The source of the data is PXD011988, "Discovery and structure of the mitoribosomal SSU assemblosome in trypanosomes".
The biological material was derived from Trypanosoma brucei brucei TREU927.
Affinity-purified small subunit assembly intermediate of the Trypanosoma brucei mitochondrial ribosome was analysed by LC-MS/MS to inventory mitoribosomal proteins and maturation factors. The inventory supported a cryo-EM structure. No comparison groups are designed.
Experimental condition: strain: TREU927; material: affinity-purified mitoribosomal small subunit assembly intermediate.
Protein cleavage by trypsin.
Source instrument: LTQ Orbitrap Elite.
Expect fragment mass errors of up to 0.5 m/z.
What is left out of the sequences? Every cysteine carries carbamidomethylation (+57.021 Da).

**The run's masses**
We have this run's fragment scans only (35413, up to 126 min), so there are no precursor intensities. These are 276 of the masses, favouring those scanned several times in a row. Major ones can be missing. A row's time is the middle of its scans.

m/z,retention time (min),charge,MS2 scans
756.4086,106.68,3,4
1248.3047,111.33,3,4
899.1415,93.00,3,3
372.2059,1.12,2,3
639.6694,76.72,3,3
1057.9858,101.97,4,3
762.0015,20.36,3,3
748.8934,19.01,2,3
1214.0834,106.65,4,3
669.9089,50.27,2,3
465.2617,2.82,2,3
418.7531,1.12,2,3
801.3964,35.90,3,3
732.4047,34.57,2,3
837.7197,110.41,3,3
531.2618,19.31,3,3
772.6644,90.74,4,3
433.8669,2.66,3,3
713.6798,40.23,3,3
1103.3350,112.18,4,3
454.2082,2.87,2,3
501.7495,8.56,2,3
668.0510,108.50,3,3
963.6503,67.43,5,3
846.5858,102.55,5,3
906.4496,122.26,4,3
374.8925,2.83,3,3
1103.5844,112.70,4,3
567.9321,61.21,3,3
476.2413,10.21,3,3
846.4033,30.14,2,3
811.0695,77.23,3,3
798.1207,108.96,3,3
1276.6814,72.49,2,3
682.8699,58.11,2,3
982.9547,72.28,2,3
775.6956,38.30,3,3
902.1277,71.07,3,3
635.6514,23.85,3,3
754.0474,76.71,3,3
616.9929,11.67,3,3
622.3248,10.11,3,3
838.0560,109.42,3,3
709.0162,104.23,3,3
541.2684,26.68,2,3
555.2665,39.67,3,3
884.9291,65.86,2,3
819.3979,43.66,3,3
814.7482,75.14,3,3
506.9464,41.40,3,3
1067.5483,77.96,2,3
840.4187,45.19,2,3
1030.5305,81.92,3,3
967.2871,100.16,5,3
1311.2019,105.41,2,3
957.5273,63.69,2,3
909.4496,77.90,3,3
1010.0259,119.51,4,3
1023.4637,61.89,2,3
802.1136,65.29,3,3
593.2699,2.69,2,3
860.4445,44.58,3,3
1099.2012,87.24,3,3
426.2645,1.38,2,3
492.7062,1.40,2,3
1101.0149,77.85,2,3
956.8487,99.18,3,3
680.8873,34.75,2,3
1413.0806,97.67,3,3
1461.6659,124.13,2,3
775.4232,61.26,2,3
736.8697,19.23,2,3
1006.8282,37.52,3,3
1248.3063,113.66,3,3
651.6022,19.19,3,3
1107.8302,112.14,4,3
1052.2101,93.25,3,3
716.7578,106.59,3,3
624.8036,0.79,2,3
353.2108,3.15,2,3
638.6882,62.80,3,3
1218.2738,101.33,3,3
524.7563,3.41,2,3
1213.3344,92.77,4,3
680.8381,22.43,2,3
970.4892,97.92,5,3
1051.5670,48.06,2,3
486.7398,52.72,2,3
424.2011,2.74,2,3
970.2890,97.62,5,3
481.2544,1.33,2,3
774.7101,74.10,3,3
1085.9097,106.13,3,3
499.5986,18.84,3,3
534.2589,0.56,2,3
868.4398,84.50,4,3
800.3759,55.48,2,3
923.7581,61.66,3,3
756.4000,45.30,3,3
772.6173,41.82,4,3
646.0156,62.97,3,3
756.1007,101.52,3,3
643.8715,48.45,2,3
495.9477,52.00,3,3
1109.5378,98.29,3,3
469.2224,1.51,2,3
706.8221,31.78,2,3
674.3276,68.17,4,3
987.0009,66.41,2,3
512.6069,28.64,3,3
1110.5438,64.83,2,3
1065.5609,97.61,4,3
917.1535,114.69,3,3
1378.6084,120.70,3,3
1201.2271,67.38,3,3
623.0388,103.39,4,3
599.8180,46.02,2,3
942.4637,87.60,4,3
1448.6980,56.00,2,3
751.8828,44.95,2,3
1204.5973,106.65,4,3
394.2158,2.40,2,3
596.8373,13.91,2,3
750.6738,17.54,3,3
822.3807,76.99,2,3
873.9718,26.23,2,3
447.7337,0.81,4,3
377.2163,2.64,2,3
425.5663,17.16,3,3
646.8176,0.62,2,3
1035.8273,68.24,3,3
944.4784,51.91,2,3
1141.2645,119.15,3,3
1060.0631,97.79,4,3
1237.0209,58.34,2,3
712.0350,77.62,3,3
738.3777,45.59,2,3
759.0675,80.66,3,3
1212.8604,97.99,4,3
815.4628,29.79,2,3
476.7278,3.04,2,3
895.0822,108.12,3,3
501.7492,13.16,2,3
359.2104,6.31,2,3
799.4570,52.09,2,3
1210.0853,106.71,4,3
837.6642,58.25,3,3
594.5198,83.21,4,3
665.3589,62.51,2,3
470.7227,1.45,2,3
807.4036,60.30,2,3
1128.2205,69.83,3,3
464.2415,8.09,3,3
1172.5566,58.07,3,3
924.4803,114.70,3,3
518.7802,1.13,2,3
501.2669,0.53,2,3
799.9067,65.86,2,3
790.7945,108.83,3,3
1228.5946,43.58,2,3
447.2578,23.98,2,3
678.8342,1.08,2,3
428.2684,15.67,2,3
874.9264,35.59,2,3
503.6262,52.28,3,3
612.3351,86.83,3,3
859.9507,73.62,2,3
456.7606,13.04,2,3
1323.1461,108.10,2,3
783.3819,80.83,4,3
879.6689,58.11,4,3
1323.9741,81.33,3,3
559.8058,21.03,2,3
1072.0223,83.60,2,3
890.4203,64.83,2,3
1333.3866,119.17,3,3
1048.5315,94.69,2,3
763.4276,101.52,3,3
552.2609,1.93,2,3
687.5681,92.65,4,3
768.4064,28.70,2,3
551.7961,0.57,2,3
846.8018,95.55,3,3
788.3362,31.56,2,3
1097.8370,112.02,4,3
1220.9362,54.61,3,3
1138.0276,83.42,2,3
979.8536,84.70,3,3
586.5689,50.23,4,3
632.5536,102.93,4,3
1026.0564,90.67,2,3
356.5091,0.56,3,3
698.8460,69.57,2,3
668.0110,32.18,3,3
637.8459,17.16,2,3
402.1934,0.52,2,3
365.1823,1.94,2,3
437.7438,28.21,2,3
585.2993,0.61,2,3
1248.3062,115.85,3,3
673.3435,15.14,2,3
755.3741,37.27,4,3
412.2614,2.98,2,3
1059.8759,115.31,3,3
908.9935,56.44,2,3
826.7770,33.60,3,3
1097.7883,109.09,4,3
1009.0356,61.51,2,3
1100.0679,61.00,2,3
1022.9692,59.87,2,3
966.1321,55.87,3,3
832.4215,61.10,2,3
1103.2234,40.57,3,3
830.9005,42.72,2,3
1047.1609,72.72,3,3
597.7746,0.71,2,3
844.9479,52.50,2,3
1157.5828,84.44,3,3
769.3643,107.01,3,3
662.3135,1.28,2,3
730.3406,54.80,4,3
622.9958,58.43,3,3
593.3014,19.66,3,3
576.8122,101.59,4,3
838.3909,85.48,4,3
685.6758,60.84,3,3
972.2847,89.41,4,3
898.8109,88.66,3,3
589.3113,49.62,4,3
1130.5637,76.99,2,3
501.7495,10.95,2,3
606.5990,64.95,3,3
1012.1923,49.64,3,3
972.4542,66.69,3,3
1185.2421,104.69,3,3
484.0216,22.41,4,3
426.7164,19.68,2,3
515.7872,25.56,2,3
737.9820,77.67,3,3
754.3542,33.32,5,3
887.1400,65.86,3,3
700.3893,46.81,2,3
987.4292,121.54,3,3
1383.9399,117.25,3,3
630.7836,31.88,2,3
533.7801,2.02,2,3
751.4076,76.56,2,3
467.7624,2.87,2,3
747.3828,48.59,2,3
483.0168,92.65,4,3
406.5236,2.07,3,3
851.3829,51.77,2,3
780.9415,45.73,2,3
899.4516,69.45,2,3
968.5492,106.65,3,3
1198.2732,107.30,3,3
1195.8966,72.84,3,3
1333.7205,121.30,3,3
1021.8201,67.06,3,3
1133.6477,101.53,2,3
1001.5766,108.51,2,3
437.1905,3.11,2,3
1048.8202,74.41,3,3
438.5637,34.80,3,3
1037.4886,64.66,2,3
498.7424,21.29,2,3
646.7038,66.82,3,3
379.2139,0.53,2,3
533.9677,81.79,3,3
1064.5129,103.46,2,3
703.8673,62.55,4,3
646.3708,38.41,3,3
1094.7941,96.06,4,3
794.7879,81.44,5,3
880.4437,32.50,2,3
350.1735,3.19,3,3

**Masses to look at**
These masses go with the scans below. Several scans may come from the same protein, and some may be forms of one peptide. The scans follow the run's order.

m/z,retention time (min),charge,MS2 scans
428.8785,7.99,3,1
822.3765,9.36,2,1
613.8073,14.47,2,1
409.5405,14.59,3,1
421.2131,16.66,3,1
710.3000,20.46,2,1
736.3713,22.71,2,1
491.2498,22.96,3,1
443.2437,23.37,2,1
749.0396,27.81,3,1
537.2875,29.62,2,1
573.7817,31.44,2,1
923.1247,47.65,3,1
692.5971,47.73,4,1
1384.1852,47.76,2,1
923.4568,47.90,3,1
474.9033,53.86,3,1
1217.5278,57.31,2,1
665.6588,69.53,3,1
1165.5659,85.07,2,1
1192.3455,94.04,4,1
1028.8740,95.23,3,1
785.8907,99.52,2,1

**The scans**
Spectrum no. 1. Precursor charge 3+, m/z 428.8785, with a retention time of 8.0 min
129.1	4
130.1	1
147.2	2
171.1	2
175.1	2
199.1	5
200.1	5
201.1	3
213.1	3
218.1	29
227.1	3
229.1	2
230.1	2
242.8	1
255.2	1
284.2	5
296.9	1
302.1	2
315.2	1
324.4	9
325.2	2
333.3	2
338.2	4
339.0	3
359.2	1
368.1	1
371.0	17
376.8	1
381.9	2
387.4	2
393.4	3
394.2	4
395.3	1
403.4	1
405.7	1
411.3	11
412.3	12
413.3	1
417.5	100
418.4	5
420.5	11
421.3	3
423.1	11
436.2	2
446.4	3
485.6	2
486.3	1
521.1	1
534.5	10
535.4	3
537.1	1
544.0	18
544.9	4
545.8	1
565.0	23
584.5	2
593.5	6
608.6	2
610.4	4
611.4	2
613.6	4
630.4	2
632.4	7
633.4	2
Ion assignments: no ion series assigned
Interpretation: no peptide assigned

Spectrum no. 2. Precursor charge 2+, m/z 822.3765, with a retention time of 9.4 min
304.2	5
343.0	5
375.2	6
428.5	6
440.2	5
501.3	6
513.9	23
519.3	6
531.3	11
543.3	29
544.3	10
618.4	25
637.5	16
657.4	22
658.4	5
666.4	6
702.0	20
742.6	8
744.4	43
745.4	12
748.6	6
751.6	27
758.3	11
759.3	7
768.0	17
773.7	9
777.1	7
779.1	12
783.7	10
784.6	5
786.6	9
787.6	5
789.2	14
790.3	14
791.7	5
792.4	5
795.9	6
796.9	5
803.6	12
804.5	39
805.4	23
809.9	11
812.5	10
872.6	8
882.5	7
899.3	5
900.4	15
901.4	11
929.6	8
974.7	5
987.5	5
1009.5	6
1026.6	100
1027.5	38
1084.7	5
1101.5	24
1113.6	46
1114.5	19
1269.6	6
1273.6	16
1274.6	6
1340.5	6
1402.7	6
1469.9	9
Ion assignments: 304.2 = y2, 375.2 = y3, 513.9 = y10 2+, 531.3 = b5, 543.3 = y5, 544.3 = y5 iso1, 618.4 = b6, 637.5 = y12 2+, 657.4 = y6, 658.4 = y6 iso1, 702.0 = y13 2+, 744.4 = y7, 745.4 = y7 iso1, 751.6 = y14 2+, 872.6 = y8, 882.5 = b9-H2O, 900.4 = b9, 901.4 = b9 iso1, 929.6 = y9, 987.5 = b10, 1009.5 = y10-NH3, 1026.6 = y10, 1027.5 = y10 iso1, 1101.5 = b11, 1113.6 = y11, 1114.5 = y11 iso1, 1269.6 = b13, 1273.6 = y12, 1274.6 = y12 iso1, 1340.5 = b14, 1402.7 = y13
Interpretation: AAVECSPGQSNPAAER (99%)

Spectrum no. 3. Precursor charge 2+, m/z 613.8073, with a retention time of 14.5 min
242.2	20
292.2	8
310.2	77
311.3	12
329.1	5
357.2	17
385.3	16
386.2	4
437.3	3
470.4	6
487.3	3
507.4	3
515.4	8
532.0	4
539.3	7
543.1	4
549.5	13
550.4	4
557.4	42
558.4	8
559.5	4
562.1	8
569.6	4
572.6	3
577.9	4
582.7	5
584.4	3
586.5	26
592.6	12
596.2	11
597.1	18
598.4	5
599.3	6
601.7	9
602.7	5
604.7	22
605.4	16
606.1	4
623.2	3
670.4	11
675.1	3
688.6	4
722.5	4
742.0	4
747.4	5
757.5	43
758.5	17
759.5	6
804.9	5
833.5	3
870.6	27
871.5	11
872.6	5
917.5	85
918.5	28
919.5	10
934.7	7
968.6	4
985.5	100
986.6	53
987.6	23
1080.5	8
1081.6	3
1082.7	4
Ion assignments: 242.2 = b2, 292.2 = y2-H2O, 310.2 = y2, 329.1 = a3, 357.2 = b3, 470.4 = b4, 557.4 = b5 or y9 2+, 604.7 = p-H2O 2+, 670.4 = y5 or b6-H2O, 688.6 = b6, 757.5 = y6, 758.5 = y6 iso1, 870.6 = y7, 871.5 = y7 iso1, 917.5 = b8, 918.5 = b8 iso1, 985.5 = y8, 986.6 = y8 iso1, 1080.5 = b9, 1081.6 = b9 iso1
Interpretation: IKDISMNDYK (99%)

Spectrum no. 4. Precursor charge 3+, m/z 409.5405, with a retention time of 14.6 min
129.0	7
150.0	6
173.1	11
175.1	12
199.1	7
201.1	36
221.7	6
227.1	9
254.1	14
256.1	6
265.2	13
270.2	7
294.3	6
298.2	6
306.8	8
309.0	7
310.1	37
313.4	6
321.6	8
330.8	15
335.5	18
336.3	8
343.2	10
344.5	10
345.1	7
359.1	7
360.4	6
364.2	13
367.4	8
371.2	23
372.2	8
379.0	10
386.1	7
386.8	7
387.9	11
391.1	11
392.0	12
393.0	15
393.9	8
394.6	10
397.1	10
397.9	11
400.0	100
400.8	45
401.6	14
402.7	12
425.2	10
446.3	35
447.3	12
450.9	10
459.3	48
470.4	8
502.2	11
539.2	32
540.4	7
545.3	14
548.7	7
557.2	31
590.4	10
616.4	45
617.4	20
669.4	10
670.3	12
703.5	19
Ion assignments: 310.1 = y2, 425.2 = y3, 459.3 = b8 2+, 470.4 = b4, 539.2 = y4, 540.4 = y4 iso1, 557.2 = y9 2+ or b5, 670.3 = y5
Interpretation: IKDISMNDYK (99%)

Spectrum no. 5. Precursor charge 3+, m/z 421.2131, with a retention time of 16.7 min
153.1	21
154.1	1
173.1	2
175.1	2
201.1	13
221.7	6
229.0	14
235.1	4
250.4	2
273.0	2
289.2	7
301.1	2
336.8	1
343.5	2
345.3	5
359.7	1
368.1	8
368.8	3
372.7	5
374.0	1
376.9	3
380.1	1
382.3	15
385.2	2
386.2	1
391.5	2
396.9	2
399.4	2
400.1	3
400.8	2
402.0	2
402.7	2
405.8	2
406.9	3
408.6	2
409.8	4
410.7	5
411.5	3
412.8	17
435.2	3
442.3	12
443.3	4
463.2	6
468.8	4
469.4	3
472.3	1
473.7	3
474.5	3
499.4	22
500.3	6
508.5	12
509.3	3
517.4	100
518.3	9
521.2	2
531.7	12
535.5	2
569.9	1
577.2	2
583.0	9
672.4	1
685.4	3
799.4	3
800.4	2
Ion assignments: 201.1 = a2, 221.7 = y4 2+, 229.0 = b2, 289.2 = b5 2+, 345.3 = y3, 382.3 = b6 2+, 400.1 = y7 2+, 410.7 = b7 2+, 435.2 = a4, 442.3 = y4, 443.3 = y4 iso1, 463.2 = b4, 468.8 = y8 2+, 499.4 = y5, 500.3 = y5 iso1, 517.4 = y9 2+, 583.0 = y10 2+, 685.4 = y6, 799.4 = y7, 800.4 = y7 iso1
Interpretation: PMPHNWGPAVR (90%); GGNRGNFRGGNR (5%)
Different peptides fit this precursor.

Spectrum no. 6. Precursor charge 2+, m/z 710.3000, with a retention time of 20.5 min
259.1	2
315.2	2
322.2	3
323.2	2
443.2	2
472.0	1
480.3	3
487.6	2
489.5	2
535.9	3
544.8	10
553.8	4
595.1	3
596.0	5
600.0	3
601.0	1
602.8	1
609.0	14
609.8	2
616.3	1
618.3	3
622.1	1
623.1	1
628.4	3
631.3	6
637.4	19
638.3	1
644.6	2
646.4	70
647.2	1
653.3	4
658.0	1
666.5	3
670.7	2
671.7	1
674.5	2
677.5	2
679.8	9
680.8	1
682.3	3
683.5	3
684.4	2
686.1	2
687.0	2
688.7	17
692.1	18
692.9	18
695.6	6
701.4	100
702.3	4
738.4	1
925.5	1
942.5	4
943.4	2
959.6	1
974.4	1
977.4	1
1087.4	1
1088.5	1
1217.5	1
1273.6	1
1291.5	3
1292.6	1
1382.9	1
Ion assignments: no ion series assigned
Interpretation: unassigned

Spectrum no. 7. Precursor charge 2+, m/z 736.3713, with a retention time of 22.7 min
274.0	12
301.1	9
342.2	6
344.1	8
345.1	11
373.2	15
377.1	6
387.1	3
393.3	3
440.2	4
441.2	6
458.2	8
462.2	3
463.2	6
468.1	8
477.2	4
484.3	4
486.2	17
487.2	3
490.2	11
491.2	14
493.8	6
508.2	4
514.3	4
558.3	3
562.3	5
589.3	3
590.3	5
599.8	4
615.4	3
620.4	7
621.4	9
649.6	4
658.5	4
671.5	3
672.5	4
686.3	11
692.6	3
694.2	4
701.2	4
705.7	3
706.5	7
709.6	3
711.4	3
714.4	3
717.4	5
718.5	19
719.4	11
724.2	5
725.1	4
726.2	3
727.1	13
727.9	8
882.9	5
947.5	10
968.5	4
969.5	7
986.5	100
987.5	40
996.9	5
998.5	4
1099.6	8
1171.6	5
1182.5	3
Ion assignments: 274.0 = b3, 301.1 = y3, 345.1 = a4, 373.2 = b4, 458.2 = a5, 468.1 = b5-H2O, 486.2 = b5, 487.2 = b5 iso1, 493.8 = y8 2+, 599.8 = y10 2+, 615.4 = y5, 686.3 = y12 2+, 727.1 = p-H2O 2+, 969.5 = y8-NH3, 986.5 = y8, 987.5 = y8 iso1, 1099.6 = y9, 1171.6 = b10
Interpretation: TGDVIPCNWKPGK (99%)

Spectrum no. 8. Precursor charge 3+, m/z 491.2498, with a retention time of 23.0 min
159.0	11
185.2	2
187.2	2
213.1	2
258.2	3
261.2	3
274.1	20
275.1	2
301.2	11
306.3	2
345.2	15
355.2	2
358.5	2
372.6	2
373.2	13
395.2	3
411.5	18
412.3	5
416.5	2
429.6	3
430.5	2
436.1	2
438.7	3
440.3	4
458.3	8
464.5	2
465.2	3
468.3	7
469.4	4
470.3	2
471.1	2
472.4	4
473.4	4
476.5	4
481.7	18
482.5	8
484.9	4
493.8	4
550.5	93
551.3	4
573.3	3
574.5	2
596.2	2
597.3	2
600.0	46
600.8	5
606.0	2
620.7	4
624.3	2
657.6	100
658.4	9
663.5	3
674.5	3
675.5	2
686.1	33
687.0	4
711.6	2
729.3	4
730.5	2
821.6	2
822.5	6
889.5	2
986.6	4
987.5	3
Same neutral mass as scan 7, at another charge and at about the same time. Shared peaks include that scan's b3, b4, y3, y8, y8 2+, y10 2+ and y12 2+.
Ion assignments: 274.1 = b3, 301.2 = y3, 345.2 = a4, 373.2 = b4, 458.3 = a5, 468.3 = b5-H2O, 493.8 = y8 2+, 550.5 = y9 2+, 597.3 = y5-H2O, 600.0 = y10 2+, 657.6 = y11 2+, 663.5 = b12 2+, 686.1 = y12 2+, 729.3 = y6, 889.5 = y7, 986.6 = y8
Interpretation: TGDVIPCNWKPGK (99%)

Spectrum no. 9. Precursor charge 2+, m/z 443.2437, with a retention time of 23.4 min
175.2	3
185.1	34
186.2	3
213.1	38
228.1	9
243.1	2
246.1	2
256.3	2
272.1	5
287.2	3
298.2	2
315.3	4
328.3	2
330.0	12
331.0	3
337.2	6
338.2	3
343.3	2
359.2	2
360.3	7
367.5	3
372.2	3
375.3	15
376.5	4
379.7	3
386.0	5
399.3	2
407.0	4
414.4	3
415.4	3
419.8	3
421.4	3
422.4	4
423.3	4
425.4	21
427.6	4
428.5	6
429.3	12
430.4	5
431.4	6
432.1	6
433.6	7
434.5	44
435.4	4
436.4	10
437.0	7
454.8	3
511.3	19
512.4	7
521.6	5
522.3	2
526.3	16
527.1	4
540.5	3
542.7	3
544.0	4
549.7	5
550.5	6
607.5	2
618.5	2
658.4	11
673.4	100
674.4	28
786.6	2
Ion assignments: 175.2 = y1, 185.1 = a2, 213.1 = b2, 360.3 = b3, 429.3 = b4-H2O, 434.5 = p-H2O 2+, 526.3 = y4, 527.1 = y4 iso1, 673.4 = y5, 674.4 = y5 iso1, 786.6 = y6
Interpretation: VLFSTYR (70%)

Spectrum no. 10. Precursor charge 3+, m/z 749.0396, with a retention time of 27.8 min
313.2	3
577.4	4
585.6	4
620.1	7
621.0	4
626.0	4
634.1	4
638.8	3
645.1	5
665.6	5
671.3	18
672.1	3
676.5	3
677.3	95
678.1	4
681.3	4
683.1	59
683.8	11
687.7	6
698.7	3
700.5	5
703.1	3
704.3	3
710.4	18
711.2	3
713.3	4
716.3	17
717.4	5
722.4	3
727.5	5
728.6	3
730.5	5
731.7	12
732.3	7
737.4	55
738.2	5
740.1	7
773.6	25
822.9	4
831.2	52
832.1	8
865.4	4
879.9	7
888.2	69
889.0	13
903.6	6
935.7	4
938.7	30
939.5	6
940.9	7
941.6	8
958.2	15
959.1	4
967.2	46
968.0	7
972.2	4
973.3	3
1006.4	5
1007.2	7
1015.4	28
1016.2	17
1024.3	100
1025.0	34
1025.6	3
Ion assignments: 313.2 = b3, 683.1 = y20 3+, 716.3 = y21 3+, 773.6 = y15 2+, 831.2 = y16 2+, 888.2 = y17 2+, 938.7 = y18 2+, 958.2 = y19-H2O 2+, 967.2 = y19 2+, 1015.4 = y20-H2O 2+ or y20-NH3 2+, 1024.3 = y20 2+
Interpretation: VVNGTNN(deam)GDSVTLEVEQAGGKR (85%)

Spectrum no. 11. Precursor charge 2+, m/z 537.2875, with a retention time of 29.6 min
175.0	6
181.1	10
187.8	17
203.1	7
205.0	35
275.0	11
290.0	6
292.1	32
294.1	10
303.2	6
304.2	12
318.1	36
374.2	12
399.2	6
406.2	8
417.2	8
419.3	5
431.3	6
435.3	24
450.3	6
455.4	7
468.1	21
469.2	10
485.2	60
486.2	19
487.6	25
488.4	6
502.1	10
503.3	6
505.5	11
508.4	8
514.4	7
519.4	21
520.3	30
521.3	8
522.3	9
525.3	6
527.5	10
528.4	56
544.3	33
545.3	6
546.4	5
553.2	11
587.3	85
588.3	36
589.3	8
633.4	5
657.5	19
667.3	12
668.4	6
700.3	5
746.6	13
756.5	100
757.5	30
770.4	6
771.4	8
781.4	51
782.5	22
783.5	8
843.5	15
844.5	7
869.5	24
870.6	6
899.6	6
Ion assignments: 175.0 = y1, 203.1 = a2, 303.2 = y2, 318.1 = a3, 374.2 = y3, 399.2 = b4-H2O, 417.2 = b4, 528.4 = p-H2O 2+, 544.3 = y5, 545.3 = y5 iso1, 587.3 = b6, 588.3 = b6 iso1, 657.5 = y6, 700.3 = b7, 771.4 = b8, 843.5 = y8, 844.5 = y8 iso1, 899.6 = b9
Interpretation: VMDALGLAQR (85%); GM(ox)LPLEIER (10%)
Different peptides fit this precursor.

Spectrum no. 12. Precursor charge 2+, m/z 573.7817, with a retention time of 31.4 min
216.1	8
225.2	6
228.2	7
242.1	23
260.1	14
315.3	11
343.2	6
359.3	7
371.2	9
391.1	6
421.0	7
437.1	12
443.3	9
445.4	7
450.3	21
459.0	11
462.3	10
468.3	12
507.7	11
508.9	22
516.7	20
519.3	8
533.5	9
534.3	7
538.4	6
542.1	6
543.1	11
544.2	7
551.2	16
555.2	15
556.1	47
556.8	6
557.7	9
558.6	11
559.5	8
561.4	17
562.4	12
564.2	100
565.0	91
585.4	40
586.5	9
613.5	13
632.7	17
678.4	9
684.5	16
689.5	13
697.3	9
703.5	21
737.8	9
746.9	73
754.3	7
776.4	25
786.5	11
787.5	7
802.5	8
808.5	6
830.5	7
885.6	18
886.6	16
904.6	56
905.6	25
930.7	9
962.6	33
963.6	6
Ion assignments: 225.2 = b3-NH3, 242.1 = b3, 343.2 = a4, 371.2 = b4, 450.3 = y3, 538.4 = y8 2+, 613.5 = y4, 697.3 = b6, 776.4 = y5, 962.6 = y7, 963.6 = y7 iso1
Interpretation: ALGEYYFQR (99%)

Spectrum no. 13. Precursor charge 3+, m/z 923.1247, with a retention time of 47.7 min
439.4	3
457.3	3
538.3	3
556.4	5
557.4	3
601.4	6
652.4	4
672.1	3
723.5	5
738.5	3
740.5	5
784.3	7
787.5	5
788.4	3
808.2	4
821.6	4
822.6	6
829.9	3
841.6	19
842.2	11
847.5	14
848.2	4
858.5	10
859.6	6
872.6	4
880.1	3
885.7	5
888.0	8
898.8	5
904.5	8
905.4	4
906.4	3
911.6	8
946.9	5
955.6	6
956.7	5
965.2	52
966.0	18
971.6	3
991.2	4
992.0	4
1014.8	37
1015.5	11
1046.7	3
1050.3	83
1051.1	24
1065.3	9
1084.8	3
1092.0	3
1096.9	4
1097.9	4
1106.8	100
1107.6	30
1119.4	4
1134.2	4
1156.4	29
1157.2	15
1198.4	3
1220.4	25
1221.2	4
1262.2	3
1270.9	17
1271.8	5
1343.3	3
Ion assignments: 457.3 = b4, 538.3 = b5-H2O, 556.4 = b5, 601.4 = y5, 652.4 = b6-NH3, 787.5 = y6, 788.4 = y6 iso1, 841.6 = y14 2+, 847.5 = y22 3+, 858.5 = y7, 859.6 = y7 iso1, 955.6 = b17 2+, 965.2 = y16 2+, 971.6 = y8, 991.2 = b18 2+, 1014.8 = y17 2+, 1050.3 = y18 2+, 1106.8 = y19 2+, 1156.4 = y20 2+, 1220.4 = y21 2+, 1270.9 = y22 2+
Interpretation: LNTQVIAVSCDSHFSHLAWVETPR (99%)

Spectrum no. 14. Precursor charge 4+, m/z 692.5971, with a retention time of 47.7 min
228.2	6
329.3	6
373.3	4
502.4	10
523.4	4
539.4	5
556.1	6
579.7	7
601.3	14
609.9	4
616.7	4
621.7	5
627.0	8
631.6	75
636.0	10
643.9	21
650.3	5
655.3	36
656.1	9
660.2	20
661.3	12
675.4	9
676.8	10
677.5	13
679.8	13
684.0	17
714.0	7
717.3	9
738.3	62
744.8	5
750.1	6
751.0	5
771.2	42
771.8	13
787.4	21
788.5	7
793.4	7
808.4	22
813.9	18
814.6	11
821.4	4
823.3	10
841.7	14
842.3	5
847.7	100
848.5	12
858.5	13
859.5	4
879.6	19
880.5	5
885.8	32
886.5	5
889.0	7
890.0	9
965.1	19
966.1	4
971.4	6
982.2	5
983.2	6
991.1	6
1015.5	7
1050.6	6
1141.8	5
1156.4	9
The same neutral mass as scan 13, at another charge and at about the same time. Shared peaks include that scan's b18 2+, y5, y6, y7, y8, y16 2+, y20 2+ and y22 3+.
Ion assignments: 228.2 = b2, 329.3 = b3, 373.3 = y3, 502.4 = y4, 539.4 = b5-NH3, 601.3 = y5, 636.0 = b12-H2O 2+, 643.9 = y16 3+, 676.8 = y17 3+, 738.3 = y19 3+, 771.2 = y20 3+, 787.4 = y6, 788.5 = y6 iso1, 813.9 = y21 3+, 847.7 = y22 3+, 858.5 = y7, 859.5 = y7 iso1, 885.8 = y23 3+, 890.0 = b16-H2O 2+, 965.1 = y16 2+, 971.4 = y8, 991.1 = b18 2+, 1156.4 = y20 2+
Interpretation: LNTQVIAVSCDSHFSHLAWVETPR (99%)

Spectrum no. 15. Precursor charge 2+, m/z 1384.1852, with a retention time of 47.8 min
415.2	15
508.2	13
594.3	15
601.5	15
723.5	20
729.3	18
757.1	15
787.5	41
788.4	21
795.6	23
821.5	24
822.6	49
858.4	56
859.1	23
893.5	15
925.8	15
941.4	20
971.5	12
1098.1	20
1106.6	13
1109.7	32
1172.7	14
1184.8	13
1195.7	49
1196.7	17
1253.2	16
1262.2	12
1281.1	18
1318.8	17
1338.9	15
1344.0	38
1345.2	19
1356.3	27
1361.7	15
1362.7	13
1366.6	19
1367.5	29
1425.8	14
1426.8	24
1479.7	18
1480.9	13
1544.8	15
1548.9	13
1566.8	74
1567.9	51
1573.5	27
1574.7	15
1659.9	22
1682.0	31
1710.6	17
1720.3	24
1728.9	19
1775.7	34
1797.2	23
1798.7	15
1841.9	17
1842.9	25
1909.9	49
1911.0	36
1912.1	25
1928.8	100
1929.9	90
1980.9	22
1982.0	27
Same neutral mass as scan 14, at another charge and at about the same time. The peaks in common include that scan's y5, y6, y7 and y8.
Ion assignments: 601.5 = y5, 723.5 = b7-NH3, 787.5 = y6, 788.4 = y6 iso1, 821.5 = b8-H2O, 822.6 = b8-NH3, 858.4 = y7, 971.5 = y8, 1106.6 = y19 2+, 1184.8 = b11-NH3, 1195.7 = y10, 1196.7 = y10 iso1, 1425.8 = b13, 1479.7 = y12, 1480.9 = y12 iso1, 1544.8 = a14, 1566.8 = y13, 1567.9 = y13 iso1, 1659.9 = b15, 1682.0 = y14, 1841.9 = y15, 1909.9 = b17, 1911.0 = b17 iso1, 1928.8 = y16, 1929.9 = y16 iso1, 1980.9 = b18, 1982.0 = b18 iso1
Interpretation: LNTQVIAVSCDSHFSHLAWVETPR (99%)

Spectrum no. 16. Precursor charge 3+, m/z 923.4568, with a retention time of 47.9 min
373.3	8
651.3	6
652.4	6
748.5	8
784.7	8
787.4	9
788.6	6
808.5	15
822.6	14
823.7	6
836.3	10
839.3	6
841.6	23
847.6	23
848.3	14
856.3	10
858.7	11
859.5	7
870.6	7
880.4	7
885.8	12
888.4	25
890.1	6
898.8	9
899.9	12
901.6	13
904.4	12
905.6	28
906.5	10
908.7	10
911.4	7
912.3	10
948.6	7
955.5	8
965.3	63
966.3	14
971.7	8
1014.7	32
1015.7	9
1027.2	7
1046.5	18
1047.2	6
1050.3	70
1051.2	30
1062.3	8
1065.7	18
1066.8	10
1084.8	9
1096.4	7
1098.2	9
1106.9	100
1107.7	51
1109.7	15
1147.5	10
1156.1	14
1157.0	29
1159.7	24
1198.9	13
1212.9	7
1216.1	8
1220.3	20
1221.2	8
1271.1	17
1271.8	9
Ion assignments: 373.3 = y3, 651.3 = b6-H2O, 787.4 = y6, 788.6 = y6 iso1, 839.3 = b8, 841.6 = y14 2+, 847.6 = y22 3+, 890.1 = b16-H2O 2+, 898.8 = b16 2+, 955.5 = b17 2+, 965.3 = y16 2+, 971.7 = y8, 1014.7 = y17 2+, 1050.3 = y18 2+, 1106.9 = y19 2+, 1156.1 = y20 2+, 1220.3 = y21 2+, 1271.1 = y22 2+
Interpretation: LNTQVIAVSCDSHFSHLAWVETPR at M+1 (70%)

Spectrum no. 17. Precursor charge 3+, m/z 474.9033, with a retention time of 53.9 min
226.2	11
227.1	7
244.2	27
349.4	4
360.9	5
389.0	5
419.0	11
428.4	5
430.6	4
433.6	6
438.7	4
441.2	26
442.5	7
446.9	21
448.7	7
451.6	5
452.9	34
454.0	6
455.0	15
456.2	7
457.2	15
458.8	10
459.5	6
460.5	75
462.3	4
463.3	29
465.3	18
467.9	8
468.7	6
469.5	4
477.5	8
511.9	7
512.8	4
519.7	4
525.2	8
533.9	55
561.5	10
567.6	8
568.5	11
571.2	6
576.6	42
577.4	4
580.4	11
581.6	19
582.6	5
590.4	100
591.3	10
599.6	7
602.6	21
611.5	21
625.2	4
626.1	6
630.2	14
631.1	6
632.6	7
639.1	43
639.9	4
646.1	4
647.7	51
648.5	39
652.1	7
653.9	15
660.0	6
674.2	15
Ion assignments: no ion series assigned
Interpretation: no peptide assigned

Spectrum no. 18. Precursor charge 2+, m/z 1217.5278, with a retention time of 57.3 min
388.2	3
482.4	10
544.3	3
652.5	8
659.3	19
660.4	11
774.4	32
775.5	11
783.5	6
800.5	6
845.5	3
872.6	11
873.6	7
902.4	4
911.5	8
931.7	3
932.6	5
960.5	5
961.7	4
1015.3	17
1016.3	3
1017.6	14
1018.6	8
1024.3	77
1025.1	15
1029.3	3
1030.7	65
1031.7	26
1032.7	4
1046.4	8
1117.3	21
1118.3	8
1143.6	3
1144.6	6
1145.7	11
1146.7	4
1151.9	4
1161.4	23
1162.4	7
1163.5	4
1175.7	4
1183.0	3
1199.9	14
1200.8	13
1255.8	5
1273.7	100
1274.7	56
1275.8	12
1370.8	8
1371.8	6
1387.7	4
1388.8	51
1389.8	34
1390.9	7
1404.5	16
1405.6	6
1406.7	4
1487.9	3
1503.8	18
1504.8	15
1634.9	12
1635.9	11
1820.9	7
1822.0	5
Ion assignments: no ion series assigned
Interpretation: no confident match

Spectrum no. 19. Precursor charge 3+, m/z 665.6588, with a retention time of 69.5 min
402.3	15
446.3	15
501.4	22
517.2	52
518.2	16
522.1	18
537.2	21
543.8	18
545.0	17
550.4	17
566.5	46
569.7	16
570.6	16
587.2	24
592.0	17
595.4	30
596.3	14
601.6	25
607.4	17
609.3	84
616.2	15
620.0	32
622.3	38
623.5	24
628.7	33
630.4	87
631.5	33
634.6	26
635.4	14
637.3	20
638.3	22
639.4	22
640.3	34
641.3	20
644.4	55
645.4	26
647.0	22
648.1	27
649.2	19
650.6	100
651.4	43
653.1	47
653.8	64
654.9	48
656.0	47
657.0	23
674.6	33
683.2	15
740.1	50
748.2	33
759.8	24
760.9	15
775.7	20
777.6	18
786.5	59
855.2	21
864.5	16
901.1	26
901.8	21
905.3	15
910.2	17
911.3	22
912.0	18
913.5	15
Ion assignments: no ion series assigned
Interpretation: no reliable match

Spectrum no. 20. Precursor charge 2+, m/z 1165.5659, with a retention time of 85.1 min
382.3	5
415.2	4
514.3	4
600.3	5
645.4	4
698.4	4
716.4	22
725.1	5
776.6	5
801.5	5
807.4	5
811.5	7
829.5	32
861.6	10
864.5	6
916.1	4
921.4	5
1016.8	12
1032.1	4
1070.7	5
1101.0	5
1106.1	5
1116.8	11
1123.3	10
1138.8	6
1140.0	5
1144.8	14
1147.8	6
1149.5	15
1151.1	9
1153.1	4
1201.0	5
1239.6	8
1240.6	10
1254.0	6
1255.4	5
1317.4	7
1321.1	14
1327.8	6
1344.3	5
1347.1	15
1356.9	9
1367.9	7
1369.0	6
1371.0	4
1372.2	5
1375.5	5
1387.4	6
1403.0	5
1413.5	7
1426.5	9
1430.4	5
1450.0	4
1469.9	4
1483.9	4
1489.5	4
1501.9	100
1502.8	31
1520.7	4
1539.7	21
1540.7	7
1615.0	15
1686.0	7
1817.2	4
Ion assignments: 415.2 = b4, 514.3 = b5, 645.4 = b6, 698.4 = b7-H2O, 716.4 = b7, 801.5 = a8, 811.5 = b8-H2O, 829.5 = b8, 861.6 = y7, 1469.9 = b13, 1483.9 = y12-H2O, 1501.9 = y12, 1502.8 = y12 iso1, 1615.0 = y13, 1686.0 = y14
Interpretation: DVEAVMALPWEEVDDEELLK (85%)

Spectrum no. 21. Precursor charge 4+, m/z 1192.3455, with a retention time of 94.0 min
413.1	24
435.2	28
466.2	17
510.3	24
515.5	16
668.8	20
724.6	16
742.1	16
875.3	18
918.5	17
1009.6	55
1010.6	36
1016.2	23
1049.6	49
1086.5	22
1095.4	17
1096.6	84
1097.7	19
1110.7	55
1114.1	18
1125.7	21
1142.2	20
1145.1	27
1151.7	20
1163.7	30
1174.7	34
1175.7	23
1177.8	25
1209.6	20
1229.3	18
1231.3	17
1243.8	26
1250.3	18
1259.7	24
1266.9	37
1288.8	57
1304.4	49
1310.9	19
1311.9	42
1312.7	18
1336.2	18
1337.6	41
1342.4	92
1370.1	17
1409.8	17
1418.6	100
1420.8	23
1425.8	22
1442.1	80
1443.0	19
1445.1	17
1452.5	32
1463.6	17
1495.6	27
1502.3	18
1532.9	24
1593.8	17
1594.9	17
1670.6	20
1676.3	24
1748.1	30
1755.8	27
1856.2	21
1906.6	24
Ion assignments: no ion series assigned
Interpretation: no peptide assigned

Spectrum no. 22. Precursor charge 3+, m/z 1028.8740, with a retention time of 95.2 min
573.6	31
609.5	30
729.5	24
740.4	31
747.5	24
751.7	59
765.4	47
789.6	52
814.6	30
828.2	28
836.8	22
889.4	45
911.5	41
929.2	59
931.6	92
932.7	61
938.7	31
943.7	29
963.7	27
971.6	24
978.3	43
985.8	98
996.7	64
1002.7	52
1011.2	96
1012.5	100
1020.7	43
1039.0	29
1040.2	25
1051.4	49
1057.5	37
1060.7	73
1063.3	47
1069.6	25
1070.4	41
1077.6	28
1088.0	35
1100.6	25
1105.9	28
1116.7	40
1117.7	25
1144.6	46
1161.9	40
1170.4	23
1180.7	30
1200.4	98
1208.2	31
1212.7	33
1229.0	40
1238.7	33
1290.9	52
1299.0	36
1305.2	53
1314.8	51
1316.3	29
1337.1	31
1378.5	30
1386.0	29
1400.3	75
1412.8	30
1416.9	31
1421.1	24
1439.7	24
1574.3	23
Ion assignments: no ion series assigned
Interpretation: unidentified

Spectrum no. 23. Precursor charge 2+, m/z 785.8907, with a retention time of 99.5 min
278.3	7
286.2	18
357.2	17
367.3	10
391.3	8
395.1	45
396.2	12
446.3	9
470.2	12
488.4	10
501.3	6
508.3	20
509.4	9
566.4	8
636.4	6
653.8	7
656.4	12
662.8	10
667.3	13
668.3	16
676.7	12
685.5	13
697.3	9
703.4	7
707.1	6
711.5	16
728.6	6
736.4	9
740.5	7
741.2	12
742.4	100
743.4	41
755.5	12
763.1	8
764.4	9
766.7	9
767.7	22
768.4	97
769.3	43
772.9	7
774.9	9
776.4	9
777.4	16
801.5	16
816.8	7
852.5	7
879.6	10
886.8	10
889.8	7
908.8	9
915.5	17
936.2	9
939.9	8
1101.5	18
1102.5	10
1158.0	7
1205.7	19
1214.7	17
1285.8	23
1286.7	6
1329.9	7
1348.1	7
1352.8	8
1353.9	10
Ion assignments: no ion series assigned
Interpretation: unassigned

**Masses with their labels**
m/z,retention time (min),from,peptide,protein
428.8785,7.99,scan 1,no label,-
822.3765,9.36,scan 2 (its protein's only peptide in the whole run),AAVECSPGQSNPAAER,Uncharacterized protein (Q381E8) (rests on one peptide)
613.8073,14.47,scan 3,IKDISMNDYK,Tb08.26N11.460
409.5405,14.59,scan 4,IKDISMNDYK,Tb08.26N11.460
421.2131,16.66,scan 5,PMPHNWGPAVR,-
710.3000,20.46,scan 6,no label,-
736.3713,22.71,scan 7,TGDVIPCNWKPGK,Tb08.26N11.460
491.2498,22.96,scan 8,TGDVIPCNWKPGK,Tb08.26N11.460
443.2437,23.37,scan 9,VLFSTYR (uncertain),"Tb03.30P12.300, if the peptide is right"
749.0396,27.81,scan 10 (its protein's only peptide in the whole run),VVNGTNN(deam)GDSVTLEVEQAGGKR,Dihydrolipoyl dehydrogenase (Q381B3) (rests on one peptide)
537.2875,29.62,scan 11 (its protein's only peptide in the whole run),VMDALGLAQR,Mitochondrial import inner membrane translocase subunit TIM22 (Q382K7) (rests on one peptide)
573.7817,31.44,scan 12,ALGEYYFQR,Tb03.30P12.300
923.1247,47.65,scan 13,LNTQVIAVSCDSHFSHLAWVETPR,Tb08.26N11.460
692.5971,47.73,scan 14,LNTQVIAVSCDSHFSHLAWVETPR,Tb08.26N11.460
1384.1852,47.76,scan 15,LNTQVIAVSCDSHFSHLAWVETPR,Tb08.26N11.460
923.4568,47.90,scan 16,LNTQVIAVSCDSHFSHLAWVETPR at M+1 (uncertain),"Tb08.26N11.460, if the peptide is right"
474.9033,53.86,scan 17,no label,-
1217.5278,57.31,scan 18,no label,-
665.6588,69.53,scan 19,no label,-
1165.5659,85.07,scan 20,DVEAVMALPWEEVDDEELLK,a variant or close relative of Tb08.28A12.350
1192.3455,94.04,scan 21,no label,-
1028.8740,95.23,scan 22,no label,-
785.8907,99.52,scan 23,no label,-

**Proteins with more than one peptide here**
- Scans 3, 4, 7, 8, 13, 14 and 15: 3 peptides of thioredoxin-dependent peroxiredoxin (Tb08.26N11.460, D6XKT6). These scans cover residues 55-64, 98-121 and 198-210 of its 226 residues. Scan 16 may belong here too.